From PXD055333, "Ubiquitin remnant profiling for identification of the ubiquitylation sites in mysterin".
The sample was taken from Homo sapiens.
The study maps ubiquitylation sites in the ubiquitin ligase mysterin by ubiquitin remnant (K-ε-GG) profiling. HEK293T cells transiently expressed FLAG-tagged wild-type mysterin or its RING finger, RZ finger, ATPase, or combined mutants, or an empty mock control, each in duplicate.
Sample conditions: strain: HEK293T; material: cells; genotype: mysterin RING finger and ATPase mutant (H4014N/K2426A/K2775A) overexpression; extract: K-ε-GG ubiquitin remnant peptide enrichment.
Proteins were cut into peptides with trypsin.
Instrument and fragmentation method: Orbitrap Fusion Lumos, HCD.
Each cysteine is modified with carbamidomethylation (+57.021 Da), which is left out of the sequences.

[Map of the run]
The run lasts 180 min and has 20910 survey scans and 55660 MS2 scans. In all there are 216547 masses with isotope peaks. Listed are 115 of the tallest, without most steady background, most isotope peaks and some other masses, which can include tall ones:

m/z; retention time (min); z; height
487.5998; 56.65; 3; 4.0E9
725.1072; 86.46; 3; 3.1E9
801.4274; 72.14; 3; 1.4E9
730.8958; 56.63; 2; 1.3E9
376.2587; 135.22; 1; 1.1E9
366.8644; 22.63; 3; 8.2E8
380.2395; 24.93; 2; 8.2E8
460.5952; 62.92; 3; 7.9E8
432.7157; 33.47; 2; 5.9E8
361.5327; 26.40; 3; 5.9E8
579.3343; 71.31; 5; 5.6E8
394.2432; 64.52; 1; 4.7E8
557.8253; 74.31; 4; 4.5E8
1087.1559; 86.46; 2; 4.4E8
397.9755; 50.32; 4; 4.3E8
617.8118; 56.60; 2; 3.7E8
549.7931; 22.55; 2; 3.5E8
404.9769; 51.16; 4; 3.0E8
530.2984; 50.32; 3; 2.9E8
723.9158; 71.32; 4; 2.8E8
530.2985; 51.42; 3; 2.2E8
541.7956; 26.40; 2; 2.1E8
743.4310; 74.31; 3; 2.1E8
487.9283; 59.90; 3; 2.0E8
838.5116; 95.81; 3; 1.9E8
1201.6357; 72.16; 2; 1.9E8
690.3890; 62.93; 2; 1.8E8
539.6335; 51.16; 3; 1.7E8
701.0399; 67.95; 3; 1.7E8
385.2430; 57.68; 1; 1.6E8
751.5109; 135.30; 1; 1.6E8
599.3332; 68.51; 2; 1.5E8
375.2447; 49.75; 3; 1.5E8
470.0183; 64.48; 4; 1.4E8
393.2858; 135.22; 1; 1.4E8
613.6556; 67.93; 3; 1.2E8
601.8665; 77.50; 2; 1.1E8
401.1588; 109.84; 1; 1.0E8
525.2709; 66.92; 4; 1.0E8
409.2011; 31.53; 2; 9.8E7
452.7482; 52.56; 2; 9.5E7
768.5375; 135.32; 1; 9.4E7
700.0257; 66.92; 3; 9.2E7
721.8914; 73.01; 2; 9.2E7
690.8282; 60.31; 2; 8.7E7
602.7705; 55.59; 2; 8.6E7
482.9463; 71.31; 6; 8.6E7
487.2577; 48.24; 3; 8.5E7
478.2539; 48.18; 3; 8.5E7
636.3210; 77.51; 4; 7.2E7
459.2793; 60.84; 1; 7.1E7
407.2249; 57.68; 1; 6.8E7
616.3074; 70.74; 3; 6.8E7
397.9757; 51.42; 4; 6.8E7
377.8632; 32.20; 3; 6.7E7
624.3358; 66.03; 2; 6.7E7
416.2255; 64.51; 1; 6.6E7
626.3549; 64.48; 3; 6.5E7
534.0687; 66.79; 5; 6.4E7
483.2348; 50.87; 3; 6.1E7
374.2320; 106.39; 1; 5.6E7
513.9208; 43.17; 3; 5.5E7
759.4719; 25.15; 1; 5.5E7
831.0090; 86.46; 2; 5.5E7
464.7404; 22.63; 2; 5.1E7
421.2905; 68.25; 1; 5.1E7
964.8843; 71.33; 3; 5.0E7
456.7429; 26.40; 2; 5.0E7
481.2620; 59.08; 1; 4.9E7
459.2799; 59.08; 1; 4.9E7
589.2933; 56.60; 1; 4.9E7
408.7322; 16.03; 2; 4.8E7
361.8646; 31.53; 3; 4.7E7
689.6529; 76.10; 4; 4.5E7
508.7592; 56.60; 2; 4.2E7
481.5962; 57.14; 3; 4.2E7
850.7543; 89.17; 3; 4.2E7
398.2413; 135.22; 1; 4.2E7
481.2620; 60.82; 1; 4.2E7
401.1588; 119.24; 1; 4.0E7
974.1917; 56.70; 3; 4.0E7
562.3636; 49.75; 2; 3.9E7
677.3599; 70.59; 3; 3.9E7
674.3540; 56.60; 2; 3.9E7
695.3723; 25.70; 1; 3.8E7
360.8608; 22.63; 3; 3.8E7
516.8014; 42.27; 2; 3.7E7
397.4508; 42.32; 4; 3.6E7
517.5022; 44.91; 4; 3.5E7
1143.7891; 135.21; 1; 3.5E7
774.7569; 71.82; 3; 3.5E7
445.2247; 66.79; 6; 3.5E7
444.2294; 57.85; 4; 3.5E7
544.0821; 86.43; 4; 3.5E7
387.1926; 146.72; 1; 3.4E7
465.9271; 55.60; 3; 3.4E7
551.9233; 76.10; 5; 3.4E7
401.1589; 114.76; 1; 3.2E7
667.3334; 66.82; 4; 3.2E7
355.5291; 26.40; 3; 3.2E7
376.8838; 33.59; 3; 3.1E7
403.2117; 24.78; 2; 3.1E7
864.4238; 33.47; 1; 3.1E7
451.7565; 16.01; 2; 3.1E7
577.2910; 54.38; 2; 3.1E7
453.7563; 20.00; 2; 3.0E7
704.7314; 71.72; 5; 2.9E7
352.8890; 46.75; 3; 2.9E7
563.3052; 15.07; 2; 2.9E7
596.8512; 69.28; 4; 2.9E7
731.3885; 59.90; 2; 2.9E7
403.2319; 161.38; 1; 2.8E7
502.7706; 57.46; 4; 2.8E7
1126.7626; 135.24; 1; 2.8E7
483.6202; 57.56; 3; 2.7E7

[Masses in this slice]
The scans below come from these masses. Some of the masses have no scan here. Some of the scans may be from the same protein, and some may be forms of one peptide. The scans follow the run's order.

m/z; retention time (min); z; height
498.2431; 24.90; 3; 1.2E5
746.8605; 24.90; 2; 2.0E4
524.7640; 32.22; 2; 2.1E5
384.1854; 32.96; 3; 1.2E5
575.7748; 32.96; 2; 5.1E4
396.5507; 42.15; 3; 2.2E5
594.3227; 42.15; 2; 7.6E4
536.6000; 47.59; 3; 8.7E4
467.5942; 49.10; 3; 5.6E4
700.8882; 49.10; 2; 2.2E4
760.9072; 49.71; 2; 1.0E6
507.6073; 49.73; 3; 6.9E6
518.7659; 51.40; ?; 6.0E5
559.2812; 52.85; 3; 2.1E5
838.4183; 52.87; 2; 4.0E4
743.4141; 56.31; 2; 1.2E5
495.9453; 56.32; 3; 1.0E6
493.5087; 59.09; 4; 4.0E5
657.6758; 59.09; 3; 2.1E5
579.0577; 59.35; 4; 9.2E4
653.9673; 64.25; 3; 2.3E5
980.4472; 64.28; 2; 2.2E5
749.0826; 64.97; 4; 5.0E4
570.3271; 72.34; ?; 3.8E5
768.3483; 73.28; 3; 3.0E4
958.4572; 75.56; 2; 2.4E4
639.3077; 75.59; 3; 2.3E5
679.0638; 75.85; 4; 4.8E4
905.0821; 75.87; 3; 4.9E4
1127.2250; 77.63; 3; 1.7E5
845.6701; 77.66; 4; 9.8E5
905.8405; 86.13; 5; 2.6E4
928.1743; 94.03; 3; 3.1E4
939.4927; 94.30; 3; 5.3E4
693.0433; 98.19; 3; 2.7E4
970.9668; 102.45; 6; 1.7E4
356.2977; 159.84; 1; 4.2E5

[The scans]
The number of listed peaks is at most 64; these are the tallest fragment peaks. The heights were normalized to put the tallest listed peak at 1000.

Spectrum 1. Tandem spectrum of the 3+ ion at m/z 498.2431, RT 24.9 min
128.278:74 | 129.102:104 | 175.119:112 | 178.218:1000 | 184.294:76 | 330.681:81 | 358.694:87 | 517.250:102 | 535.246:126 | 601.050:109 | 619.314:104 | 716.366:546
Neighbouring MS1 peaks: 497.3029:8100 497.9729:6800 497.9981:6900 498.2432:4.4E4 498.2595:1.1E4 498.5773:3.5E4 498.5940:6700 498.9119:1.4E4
Peak assignments: 175.119 is y(1) +R; 619.314 is y(4) +DSK(gg); 716.366 is y(5) +P; 535.246 is b(5)
First choice: KADGYNQPDSK(gg)R
Probability: 0.90
Source protein: Heterogeneous nuclear ribonucleoprotein Q (SYNCRIP, O60506) (or a close relative)

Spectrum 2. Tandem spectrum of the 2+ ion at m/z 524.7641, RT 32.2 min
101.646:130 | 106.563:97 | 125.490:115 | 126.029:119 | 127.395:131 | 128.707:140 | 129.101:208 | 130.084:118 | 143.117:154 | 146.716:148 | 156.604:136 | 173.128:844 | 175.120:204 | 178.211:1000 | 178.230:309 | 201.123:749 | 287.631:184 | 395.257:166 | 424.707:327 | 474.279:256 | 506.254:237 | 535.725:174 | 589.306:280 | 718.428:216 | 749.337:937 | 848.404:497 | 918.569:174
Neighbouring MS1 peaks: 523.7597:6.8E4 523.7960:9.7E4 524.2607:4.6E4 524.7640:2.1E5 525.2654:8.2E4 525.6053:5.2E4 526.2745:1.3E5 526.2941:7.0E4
Peak assignments: 175.120 is y(1) +R; 474.279 is y(3) +GK(gg); 589.306 is y(4) +D; 749.337 is y(5) +C; 848.404 is y(6) +V; 424.707 is y(6)²⁺; 201.123 is b(2) +SL; 173.128 is a(2)
First choice: SLVCDGK(gg)R
Probability: 0.99
Source protein: Short transient receptor potential channel 4-associated protein (TRPC4AP, Q8TEL6)

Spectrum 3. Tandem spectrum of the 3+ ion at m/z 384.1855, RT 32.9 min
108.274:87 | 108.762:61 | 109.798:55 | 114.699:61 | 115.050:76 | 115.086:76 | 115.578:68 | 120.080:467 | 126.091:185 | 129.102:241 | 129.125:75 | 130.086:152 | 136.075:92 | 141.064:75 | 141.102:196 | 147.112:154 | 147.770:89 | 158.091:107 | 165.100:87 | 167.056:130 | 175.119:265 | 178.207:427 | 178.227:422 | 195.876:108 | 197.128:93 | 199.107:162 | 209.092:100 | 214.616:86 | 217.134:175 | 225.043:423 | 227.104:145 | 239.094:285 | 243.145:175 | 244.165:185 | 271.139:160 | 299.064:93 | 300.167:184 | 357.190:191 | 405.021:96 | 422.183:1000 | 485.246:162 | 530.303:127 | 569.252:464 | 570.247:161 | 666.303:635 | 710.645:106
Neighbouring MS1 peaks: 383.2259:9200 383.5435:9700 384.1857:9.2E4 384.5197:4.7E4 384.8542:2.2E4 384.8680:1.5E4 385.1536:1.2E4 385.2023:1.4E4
Peak assignments: 175.119 is y(1) +R; 422.183 is y(3) +SC; 569.252 is y(4) +F; 666.303 is y(5) +P; 357.190 is b(2) +NK(gg); 485.246 is b(3) +Q; 158.091 is y(1)-NH3; 120.080 is immonium F
First choice: NK(gg)QPFSCR
Probability: 0.99
Source protein: Very long chain fatty acid elongase 5 (ELOVL5, Q9NYP7)

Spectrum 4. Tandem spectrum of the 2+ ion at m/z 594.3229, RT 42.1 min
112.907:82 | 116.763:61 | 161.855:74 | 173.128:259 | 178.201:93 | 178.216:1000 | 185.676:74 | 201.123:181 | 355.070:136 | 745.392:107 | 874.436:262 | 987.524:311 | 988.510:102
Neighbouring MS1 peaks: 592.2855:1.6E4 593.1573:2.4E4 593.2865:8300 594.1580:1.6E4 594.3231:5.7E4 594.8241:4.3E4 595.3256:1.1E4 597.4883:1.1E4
Peak assignments: 745.392 is y(5); 874.436 is y(6) +E; 987.524 is y(7) +I; 201.123 is b(2) +SL; 173.128 is a(2)
First choice: SLIEK(gg)DVNR
Probability: 0.90
Source protein: TBC1 domain family member 15 (TBC1D15, Q8TC07)

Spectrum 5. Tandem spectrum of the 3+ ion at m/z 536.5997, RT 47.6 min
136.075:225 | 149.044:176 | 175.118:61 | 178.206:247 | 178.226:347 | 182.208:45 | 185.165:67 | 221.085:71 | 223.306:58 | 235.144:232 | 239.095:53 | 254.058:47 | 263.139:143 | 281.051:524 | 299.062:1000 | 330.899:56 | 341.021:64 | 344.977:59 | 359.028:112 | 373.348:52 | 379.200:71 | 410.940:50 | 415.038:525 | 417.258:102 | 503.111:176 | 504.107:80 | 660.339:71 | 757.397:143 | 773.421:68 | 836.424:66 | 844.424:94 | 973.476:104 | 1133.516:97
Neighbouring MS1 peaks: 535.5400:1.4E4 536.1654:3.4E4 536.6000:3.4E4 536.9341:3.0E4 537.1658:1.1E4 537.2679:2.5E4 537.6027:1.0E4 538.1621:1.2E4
Peak assignments: 175.118 is y(1) +R; 417.258 is y(2) +K(gg); 660.339 is y(4) +QD; 757.397 is y(5) +P; 379.200 is y(5)²⁺; 844.424 is y(6) +S; 973.476 is y(7) +E; 1133.516 is y(8) +C; 263.139 is b(2) +YV; 235.144 is a(2); 136.075 is immonium Y
First choice: YVVLCESPQDK(gg)R
Probability: 0.99
Source protein: TBC1 domain family member 15 (TBC1D15, Q8TC07)

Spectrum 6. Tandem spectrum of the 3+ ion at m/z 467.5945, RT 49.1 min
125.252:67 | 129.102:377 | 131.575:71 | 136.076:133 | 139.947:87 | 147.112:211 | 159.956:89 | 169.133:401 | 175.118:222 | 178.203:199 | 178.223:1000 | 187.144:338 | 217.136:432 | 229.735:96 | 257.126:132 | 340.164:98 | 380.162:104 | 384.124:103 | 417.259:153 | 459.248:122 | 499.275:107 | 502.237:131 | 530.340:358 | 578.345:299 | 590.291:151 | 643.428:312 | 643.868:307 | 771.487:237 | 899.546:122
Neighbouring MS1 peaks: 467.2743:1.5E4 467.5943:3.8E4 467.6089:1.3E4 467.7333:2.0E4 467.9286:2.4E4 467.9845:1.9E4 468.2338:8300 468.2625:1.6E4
Peak assignments: 175.118 is y(1) +R; 417.259 is y(2) +K(gg); 530.340 is y(3) +L; 643.428 is y(4) +L; 771.487 is y(6) +GA; 899.546 is y(7) +Q; 502.237 is b(4); 217.136 is a(2); 257.126 is internal QGA
First choice: LMEQQGALLK(gg)R
Probability: 0.99
Source protein: Outer dense fiber protein 2 (ODF2, Q5BJF6)

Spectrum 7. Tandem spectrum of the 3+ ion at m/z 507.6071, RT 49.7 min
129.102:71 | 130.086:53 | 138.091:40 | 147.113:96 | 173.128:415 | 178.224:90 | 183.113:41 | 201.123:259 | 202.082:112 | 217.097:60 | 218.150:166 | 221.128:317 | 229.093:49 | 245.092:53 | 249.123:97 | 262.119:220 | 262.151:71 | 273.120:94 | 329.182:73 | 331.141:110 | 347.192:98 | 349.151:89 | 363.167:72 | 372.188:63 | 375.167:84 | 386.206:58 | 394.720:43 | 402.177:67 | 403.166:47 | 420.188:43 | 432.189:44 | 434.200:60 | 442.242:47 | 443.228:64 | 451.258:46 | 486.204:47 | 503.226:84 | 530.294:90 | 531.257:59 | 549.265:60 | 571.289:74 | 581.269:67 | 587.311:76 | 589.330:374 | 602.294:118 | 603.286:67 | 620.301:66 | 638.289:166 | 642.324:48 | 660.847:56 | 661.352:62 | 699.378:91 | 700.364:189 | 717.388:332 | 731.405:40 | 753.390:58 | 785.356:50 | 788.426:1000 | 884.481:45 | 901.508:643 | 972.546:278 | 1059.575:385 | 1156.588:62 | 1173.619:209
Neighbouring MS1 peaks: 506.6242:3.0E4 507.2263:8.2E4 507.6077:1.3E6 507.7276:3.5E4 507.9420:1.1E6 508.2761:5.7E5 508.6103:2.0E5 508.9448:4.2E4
Peak assignments: 147.113 is y(1) +K; 218.150 is y(2) +A; 347.192 is y(3) +E; 589.330 is y(4) +K(gg); 717.388 is y(5) +Q; 788.426 is y(6) +A; 394.720 is y(6)²⁺; 901.508 is y(7) +L; 451.258 is y(7)²⁺; 972.546 is y(8) +A; 1059.575 is y(9) +S; 530.294 is y(9)²⁺; 1173.619 is y(10) +N; 587.311 is y(10)²⁺; 660.847 is y(11)²⁺ +F; 201.123 is b(2) +VT; 549.265 is b(5) +FNS; 620.301 is b(6) +A; 129.102 is y(1)-H2O; 130.086 is y(1)-NH3; 329.182 is y(3)-H2O; 699.378 is y(5)-H2O; 700.364 is y(5)-NH3; 386.206 is y(6)-NH3²⁺; 884.481 is y(7)-NH3; 183.113 is b(2)-H2O; 531.257 is b(5)-H2O; 602.294 is b(6)-H2O; 173.128 is a(2); 202.082 is internal NS; 221.128 is internal TF-CO; 249.123 is internal TF; 262.119 is internal FN; 273.120 is internal NSA; 331.141 is internal FNS-H2O; 349.151 is internal FNS; 363.167 is internal TFN; 372.188 is internal K(gg)E; 420.188 is internal FNSA; 442.242 is internal AQK(gg); 443.228 is internal K(gg)EA; 661.352 is y(11)²⁺ 13C
First choice: VTFNSALAQK(gg)EAK
Probability: 0.99
Source protein: Integral membrane protein 2B (ITM2B, Q9Y287)
Another precursor seems to contribute: GGNFGFGDSR/2 at m/z 507.23, with 229.093 is b(3); 262.151 is y(2); 434.200 is y(4); 581.269 is y(5); 638.289 is y(6); 785.356 is y(7)

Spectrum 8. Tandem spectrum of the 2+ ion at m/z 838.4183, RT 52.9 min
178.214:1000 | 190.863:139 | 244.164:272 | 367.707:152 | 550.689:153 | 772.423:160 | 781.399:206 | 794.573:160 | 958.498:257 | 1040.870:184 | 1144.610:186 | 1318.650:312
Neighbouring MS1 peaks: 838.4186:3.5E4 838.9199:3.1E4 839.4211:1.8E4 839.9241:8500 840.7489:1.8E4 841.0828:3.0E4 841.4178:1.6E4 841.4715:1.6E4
Peak assignments: 244.164 is y(2) +PK; 958.498 is y(8); 1144.610 is y(10) +SV; 1318.650 is y(12) +SS
First choice: K(gg)DSSSVVEWTQAPK
Probability: 0.90
Source protein: TBC1 domain family member 15 (TBC1D15, Q8TC07)

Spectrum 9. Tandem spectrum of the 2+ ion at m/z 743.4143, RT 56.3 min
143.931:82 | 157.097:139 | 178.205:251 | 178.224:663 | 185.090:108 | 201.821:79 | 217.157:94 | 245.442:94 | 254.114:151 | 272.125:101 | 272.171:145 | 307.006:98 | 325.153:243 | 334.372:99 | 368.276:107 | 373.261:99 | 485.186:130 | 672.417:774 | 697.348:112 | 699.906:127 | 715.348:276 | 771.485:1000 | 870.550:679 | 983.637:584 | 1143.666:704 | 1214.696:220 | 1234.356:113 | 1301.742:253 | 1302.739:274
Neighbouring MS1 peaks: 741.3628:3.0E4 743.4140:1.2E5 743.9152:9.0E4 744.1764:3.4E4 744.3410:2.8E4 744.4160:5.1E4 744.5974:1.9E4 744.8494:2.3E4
Peak assignments: 373.261 is y(3) +VVR; 672.417 is y(5) +GK(gg); 771.485 is y(6) +V; 870.550 is y(7) +V; 983.637 is y(8) +L; 1143.666 is y(9) +C; 1214.696 is y(10) +A; 1301.742 is y(11) +S; 699.906 is y(12)²⁺ +P; 185.090 is b(2) +SP; 272.125 is b(3) +S; 715.348 is b(7); 254.114 is b(3)-H2O; 325.153 is b(4)-H2O; 485.186 is b(5)-H2O; 157.097 is a(2); 1302.739 is y(11) 13C
First choice: SPSACLVVGK(gg)VVR
Probability: 0.99
Source protein: DNA-directed RNA polymerase I subunit RPA1 (POLR1A, O95602)

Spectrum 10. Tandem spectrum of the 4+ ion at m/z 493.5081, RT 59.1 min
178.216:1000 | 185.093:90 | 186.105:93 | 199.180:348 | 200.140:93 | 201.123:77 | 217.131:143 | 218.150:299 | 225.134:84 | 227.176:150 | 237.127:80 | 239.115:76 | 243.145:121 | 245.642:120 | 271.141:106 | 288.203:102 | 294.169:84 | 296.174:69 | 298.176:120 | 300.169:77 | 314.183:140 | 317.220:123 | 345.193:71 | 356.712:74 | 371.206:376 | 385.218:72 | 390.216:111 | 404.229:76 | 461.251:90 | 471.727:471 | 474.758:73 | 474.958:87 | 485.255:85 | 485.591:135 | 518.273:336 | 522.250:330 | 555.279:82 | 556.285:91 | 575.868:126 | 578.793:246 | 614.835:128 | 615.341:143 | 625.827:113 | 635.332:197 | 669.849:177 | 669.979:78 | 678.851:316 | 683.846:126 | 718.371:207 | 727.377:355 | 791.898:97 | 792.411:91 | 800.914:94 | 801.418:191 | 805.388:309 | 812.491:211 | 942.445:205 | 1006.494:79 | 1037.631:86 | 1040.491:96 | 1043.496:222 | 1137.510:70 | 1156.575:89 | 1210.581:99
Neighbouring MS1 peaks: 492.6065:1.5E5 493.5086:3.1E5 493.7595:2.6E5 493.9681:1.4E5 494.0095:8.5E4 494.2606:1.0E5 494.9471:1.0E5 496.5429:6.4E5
Peak assignments: 218.150 is y(2) +AK; 317.220 is y(3) +V; 805.388 is y(7); 942.445 is y(8) +H; 471.727 is y(8)²⁺; 1043.496 is y(9) +T; 522.250 is y(9)²⁺; 1156.575 is y(10) +L; 578.793 is y(10)²⁺; 635.332 is y(11)²⁺ +L; 678.851 is y(12)²⁺ +S; 727.377 is y(13)²⁺ +P; 485.255 is y(13)³⁺; 800.914 is y(14)²⁺ +F; 371.206 is b(3) +AGK(gg); 186.105 is b(3)²⁺; 518.273 is b(4) +F; 200.140 is y(2)-H2O; 201.123 is y(2)-NH3; 669.849 is y(12)-H2O²⁺; 718.371 is y(13)-H2O²⁺; 185.093 is internal PS; 199.180 is internal LL-CO; 227.176 is internal LL; 239.115 is internal TH; 298.176 is internal PSL; 300.169 is internal GK(gg); 390.216 is internal K(gg)F; 485.591 is y(13)³⁺ 13C
First choice: AGK(gg)FPSLLTHNENMVAK
Probability: 0.99
Source protein: Large ribosomal subunit protein uL1 (RPL10A, P62906)

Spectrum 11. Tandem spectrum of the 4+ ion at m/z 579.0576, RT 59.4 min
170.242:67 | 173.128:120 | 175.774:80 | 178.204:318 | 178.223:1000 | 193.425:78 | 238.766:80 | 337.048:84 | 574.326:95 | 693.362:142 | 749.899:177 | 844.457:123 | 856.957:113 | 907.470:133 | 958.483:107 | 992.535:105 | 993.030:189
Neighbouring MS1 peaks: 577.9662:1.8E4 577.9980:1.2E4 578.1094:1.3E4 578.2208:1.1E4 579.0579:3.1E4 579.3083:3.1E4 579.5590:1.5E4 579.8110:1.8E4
Peak assignments: 844.457 is y(6); 693.362 is y(10)²⁺; 749.899 is y(11)²⁺ +I; 856.957 is y(13)²⁺ +DV; 907.470 is y(14)²⁺ +T; 992.535 is y(16)²⁺ +GL; 173.128 is a(2); 993.030 is y(16)²⁺ 13C
First choice: VTEGLTDVILYHQPDDK(gg)KK
Probability: 0.45
Not ruled out: VTEGLTDVILYHQPDDKK(gg)K - 0.40
Source protein: Heterogeneous nuclear ribonucleoprotein Q (SYNCRIP, O60506)

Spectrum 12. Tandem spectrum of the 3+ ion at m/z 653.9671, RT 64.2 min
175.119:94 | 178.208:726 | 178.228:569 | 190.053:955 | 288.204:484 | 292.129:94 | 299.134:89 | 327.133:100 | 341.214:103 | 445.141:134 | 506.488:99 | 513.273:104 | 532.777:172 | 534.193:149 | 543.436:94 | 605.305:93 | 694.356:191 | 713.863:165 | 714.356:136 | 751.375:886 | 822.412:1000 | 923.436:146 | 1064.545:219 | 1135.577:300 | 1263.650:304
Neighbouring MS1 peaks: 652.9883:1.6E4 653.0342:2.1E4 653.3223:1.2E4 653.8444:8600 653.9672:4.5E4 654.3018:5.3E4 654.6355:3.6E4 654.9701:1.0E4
Peak assignments: 175.119 is y(1) +R; 288.204 is y(2) +L; 694.356 is y(6); 751.375 is y(7) +G; 822.412 is y(8) +A; 1064.545 is y(9) +K(gg); 532.777 is y(9)²⁺; 1135.577 is y(10) +A; 1263.650 is y(12) +GA; 713.863 is y(13)²⁺ +Y; 190.053 is b(1) +(ac)-M(ox); 534.193 is b(5); 445.141 is b(4)-H2O; 292.129 is internal GAY
First choice: (ac)-M(ox)ESGAYGAAK(gg)AGGSFDLR
Probability: 0.99
Source protein: Synaptogyrin-2 (SYNGR2, O43760)

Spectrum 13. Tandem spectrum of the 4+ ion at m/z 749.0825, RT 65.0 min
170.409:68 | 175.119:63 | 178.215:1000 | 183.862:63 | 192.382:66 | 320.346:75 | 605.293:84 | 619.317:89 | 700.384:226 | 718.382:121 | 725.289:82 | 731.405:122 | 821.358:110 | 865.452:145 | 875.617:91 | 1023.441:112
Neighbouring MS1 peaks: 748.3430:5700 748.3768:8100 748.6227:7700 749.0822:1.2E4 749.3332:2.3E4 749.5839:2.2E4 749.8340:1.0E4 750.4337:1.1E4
Peak assignments: 175.119 is y(1) +R; 605.293 is y(5); 821.358 is y(7) +SE; 1023.441 is y(9) +DS; 718.382 is b(6); 865.452 is b(7) +F; 700.384 is b(6)-H2O
First choice: KLVFDDFCDSSNVSNK(gg)DSSEDDISR
Probability: 0.90
Source protein: ORC ubiquitin ligase 1 (OBI1, Q5W0B1)

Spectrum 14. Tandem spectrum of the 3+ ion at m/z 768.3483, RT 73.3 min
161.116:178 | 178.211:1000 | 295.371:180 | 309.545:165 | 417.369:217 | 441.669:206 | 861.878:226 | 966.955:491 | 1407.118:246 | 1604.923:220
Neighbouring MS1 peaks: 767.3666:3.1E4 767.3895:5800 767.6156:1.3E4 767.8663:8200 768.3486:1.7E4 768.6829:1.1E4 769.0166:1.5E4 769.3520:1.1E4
Peak assignments: 861.878 is y(12)²⁺; 966.955 is y(14)²⁺ +PL
First choice: (pyro)-QVCPLDNREWEFQK(gg)YGH
Probability: 0.60
Source protein: E3 ubiquitin-protein ligase RBX1 (RBX1, P62877), if the peptide is right

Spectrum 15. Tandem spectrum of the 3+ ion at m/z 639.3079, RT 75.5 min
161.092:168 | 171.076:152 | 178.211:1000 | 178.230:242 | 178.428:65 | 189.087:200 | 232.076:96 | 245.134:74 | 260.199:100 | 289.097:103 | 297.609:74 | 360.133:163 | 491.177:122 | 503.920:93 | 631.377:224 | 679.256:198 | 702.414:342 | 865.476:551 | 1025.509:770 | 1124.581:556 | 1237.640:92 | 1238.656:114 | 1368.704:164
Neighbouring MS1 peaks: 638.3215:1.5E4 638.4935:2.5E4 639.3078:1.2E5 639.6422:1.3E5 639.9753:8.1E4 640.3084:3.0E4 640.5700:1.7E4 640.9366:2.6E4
Peak assignments: 260.199 is y(2) +LK; 631.377 is y(4) +K(gg)E; 702.414 is y(5) +A; 865.476 is y(6) +Y; 1025.509 is y(7) +C; 1124.581 is y(8) +V; 1368.704 is y(10) +ML; 189.087 is b(2) +ST; 679.256 is b(6); 171.076 is b(2)-H2O; 161.092 is a(2); 232.076 is internal AC; 245.134 is internal ML; 289.097 is internal CQ; 360.133 is internal ACQ; 491.177 is internal ACQM
First choice: STACQMLVCYAK(gg)ELK
Probability: 0.99
Source protein: Importin-5 (IPO5, O00410)

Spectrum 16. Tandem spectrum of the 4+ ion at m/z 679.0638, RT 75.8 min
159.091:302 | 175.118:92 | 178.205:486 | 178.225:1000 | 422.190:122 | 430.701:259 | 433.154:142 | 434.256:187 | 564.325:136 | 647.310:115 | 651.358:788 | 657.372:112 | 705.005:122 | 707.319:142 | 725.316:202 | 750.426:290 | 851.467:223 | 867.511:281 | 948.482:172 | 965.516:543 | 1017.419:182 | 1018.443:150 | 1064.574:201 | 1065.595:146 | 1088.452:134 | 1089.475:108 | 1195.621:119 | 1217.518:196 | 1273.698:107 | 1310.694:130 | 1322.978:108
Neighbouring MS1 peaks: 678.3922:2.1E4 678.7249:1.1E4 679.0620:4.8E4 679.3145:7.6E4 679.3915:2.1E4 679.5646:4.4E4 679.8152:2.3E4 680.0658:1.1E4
Peak assignments: 175.118 is y(1) +R; 564.325 is y(3) +FK(gg); 651.358 is y(4) +S; 750.426 is y(5) +V; 851.467 is y(6) +T; 965.516 is y(7) +N; 1064.574 is y(8) +V; 1195.621 is y(9) +M; 725.316 is b(7); 1017.419 is b(9) +YE; 1088.452 is b(10) +A; 1217.518 is b(11) +E; 948.482 is y(7)-NH3; 647.310 is y(10)-NH3²⁺; 707.319 is b(7)-H2O; 433.154 is internal WDM; 159.091 is immonium W
First choice: GSEHLNSYEAEWDMVNTVSFK(gg)R
Probability: 0.99
Source protein: TBC1 domain family member 15 (TBC1D15, Q8TC07)

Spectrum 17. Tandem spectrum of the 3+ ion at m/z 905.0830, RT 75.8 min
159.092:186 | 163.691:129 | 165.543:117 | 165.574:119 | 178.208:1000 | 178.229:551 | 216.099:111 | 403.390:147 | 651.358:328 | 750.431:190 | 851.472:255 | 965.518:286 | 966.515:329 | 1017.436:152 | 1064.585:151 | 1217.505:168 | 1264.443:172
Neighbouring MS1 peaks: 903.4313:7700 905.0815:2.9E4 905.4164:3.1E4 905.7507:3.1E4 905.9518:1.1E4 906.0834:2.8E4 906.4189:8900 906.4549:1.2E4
Same neutral mass as scan 16, at another charge and at about the same time. Shared peaks include that scan's b(9), b(11), y(4), y(5), y(6), y(7) and y(8).
Peak assignments: 651.358 is y(4); 750.431 is y(5) +V; 851.472 is y(6) +T; 965.518 is y(7) +N; 1064.585 is y(8) +V; 1017.436 is b(9); 1217.505 is b(11) +AE; 159.092 is immonium W; 966.515 is y(7) 13C
First choice: GSEHLNSYEAEWDMVNTVSFK(gg)R
Probability: 0.90
Source protein: TBC1 domain family member 15 (TBC1D15, Q8TC07)

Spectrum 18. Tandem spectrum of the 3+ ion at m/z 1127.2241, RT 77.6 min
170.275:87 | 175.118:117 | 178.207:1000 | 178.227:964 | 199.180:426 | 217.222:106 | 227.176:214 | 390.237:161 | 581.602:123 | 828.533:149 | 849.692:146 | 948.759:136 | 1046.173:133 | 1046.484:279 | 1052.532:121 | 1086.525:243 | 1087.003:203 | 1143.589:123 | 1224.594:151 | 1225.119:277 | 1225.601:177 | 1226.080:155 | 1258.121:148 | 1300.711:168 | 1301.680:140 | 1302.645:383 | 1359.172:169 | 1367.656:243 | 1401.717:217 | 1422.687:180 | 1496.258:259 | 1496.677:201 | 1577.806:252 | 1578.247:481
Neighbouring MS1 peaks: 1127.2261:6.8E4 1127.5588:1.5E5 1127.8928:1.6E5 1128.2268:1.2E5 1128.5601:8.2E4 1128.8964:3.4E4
Peak assignments: 175.118 is y(1) +R; 828.533 is y(8); 1401.717 is y(13); 1086.525 is y(19)²⁺; 1224.594 is y(21)²⁺ +YI; 1302.645 is y(23)²⁺ +GV; 227.176 is b(2) +II; 390.237 is b(3) +Y; 1422.687 is y(25)-NH3²⁺; 199.180 is a(2)
First choice: IIYEQEGVYIHSSCGK(gg)TNDQDGLISGILR
Probability: 0.90
Source protein: TBC1 domain family member 15 (TBC1D15, Q8TC07)

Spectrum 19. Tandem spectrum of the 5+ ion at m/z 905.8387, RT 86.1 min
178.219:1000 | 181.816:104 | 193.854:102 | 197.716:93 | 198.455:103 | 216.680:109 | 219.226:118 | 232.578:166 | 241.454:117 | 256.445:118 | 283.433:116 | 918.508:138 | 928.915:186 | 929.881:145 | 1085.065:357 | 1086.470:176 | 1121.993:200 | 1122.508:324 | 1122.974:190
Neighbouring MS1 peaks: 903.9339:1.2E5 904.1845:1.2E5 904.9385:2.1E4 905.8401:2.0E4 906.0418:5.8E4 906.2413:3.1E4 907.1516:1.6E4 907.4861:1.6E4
Peak assignments: 918.508 is y(8); 1085.065 is y(18)²⁺; 1086.470 is b(20)²⁺; 1121.993 is b(21)²⁺ +A
First choice: GSDPSTHQRPPSEM(ox)ADFLSDAIPGLK(gg)INQQEEPGFEVITR picked at isotope +1
Probability: 0.50
Not ruled out: GSDPSTHQRPPSEM(ox)ADFLSDAIPGLK(gg)IN(deam)QQEEPGFEVITR - 0.05
Source protein: TBC1 domain family member 15 (TBC1D15, Q8TC07), if the peptide is right

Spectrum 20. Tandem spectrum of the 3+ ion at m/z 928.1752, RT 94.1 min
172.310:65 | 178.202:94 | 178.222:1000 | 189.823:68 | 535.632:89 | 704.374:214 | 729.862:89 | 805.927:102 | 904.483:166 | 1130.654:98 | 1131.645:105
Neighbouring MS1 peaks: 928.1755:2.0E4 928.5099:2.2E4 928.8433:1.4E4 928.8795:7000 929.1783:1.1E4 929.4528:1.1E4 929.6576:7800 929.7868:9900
Peak assignments: 704.374 is y(6); 904.483 is y(8) +SI; 1130.654 is y(10) +LL
First choice: K(gg)SLSLGPSAAEINQAALLSIPGFVER
Probability: 0.60
Source protein: Short transient receptor potential channel 4-associated protein (TRPC4AP, Q8TEL6), if the peptide is right

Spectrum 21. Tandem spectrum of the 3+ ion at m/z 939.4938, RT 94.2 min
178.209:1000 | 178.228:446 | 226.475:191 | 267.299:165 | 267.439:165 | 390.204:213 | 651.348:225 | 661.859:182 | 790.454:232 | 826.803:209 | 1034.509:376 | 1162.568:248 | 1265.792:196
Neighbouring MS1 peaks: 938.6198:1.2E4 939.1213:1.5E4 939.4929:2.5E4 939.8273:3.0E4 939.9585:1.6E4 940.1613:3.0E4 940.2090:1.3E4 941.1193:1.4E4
Peak assignments: 790.454 is y(8); 1034.509 is y(10) +ED; 1162.568 is y(11) +Q; 390.204 is b(3) +EFL
First choice: EFLLIFHK(gg)AAAGELQEDSGLMALAK
Probability: 0.60
Source protein: EF-hand domain-containing protein D1 (EFHD1, Q9BUP0), if the peptide is right

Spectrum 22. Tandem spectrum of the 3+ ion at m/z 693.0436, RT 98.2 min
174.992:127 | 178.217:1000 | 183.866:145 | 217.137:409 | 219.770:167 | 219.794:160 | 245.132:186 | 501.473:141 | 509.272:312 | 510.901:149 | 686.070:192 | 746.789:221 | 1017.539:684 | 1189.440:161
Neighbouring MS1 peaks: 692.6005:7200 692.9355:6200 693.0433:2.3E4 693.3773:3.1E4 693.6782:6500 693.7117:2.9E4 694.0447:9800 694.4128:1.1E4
Peak assignments: 1017.539 is y(9); 509.272 is y(9)²⁺; 245.132 is b(2) +MI; 217.137 is a(2)
First choice: MIAEFK(gg)LIPGLNNLFDK
Probability: 0.60
Source protein: Short transient receptor potential channel 4-associated protein (TRPC4AP, Q8TEL6), if the peptide is right

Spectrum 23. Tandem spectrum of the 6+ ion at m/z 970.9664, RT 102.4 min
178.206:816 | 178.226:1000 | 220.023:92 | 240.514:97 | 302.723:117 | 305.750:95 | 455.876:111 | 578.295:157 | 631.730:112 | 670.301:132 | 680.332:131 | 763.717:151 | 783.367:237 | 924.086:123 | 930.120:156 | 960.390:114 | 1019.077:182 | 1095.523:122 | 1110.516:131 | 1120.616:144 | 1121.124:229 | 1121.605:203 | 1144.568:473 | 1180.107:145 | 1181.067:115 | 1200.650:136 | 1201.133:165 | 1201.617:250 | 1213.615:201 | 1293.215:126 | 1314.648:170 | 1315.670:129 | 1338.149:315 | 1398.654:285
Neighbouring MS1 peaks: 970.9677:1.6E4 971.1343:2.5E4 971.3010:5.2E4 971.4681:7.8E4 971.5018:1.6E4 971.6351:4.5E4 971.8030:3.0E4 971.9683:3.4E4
Peak assignments: no assignments
First choice: unknown

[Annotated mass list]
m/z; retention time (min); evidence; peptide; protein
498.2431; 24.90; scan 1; KADGYNQPDSK(gg)R; SYNCRIP (or a close relative)
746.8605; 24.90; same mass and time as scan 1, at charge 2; KADGYNQPDSK(gg)R; SYNCRIP (or a close relative)
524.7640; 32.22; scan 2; SLVCDGK(gg)R; TRPC4AP
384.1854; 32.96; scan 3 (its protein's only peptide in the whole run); NK(gg)QPFSCR; ELOVL5 (rests on one peptide)
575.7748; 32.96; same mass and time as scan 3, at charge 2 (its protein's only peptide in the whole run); NK(gg)QPFSCR; ELOVL5 (rests on one peptide)
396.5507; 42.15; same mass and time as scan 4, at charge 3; SLIEK(gg)DVNR; TBC1D15
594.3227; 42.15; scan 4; SLIEK(gg)DVNR; TBC1D15
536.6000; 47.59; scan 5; YVVLCESPQDK(gg)R; TBC1D15
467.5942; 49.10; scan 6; LMEQQGALLK(gg)R; ODF2
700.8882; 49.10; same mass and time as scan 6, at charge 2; LMEQQGALLK(gg)R; ODF2
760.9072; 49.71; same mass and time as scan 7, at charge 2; VTFNSALAQK(gg)EAK; ITM2B
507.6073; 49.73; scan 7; VTFNSALAQK(gg)EAK; ITM2B
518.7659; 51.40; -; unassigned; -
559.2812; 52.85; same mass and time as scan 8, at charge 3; K(gg)DSSSVVEWTQAPK; TBC1D15
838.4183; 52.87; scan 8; K(gg)DSSSVVEWTQAPK; TBC1D15
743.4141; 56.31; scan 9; SPSACLVVGK(gg)VVR; POLR1A
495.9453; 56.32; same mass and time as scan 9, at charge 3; SPSACLVVGK(gg)VVR; POLR1A
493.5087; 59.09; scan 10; AGK(gg)FPSLLTHNENMVAK; RPL10A
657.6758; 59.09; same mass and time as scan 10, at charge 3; AGK(gg)FPSLLTHNENMVAK; RPL10A
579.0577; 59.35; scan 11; VTEGLTDVILYHQPDDK(gg)KK (site uncertain); SYNCRIP
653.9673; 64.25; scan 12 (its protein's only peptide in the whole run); (ac)-M(ox)ESGAYGAAK(gg)AGGSFDLR; SYNGR2 (rests on one peptide)
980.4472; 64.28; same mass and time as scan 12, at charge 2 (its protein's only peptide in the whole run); (ac)-M(ox)ESGAYGAAK(gg)AGGSFDLR; SYNGR2 (rests on one peptide)
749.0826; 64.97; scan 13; KLVFDDFCDSSNVSNK(gg)DSSEDDISR; OBI1
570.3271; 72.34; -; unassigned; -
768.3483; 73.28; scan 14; (pyro)-QVCPLDNREWEFQK(gg)YGH (uncertain); RBX1, if the peptide is right
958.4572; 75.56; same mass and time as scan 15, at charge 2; STACQMLVCYAK(gg)ELK; IPO5
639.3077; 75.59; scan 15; STACQMLVCYAK(gg)ELK; IPO5
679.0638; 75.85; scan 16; GSEHLNSYEAEWDMVNTVSFK(gg)R; TBC1D15
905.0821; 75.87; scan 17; GSEHLNSYEAEWDMVNTVSFK(gg)R; TBC1D15
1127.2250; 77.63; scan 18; IIYEQEGVYIHSSCGK(gg)TNDQDGLISGILR; TBC1D15
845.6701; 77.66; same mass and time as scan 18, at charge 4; IIYEQEGVYIHSSCGK(gg)TNDQDGLISGILR; TBC1D15
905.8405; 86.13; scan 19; GSDPSTHQRPPSEM(ox)ADFLSDAIPGLK(gg)INQQEEPGFEVITR picked at isotope +1 (only a guess); TBC1D15, if the peptide is right
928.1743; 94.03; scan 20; K(gg)SLSLGPSAAEINQAALLSIPGFVER (uncertain); TRPC4AP, if the peptide is right
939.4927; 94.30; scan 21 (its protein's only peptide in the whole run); EFLLIFHK(gg)AAAGELQEDSGLMALAK (uncertain); EFHD1, if the peptide is right (rests on one peptide)
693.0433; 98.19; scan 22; MIAEFK(gg)LIPGLNNLFDK (uncertain); TRPC4AP, if the peptide is right
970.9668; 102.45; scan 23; unassigned; -
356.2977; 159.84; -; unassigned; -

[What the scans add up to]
- Scans 1 and 11: 2 peptides of Heterogeneous nuclear ribonucleoprotein Q (SYNCRIP, O60506). These scans cover residues 266-284 and 566-577 of its 623 residues. 1 of the peptides could also come from a close relative.
- Scans 4, 5, 8, 16, 17 and 18: 5 peptides of TBC1 domain family member 15 (TBC1D15, Q8TC07). These scans cover residues 11-39, 68-81, 87-108, 180-191 and 409-417 of its 691 residues. Scan 19 may belong here too.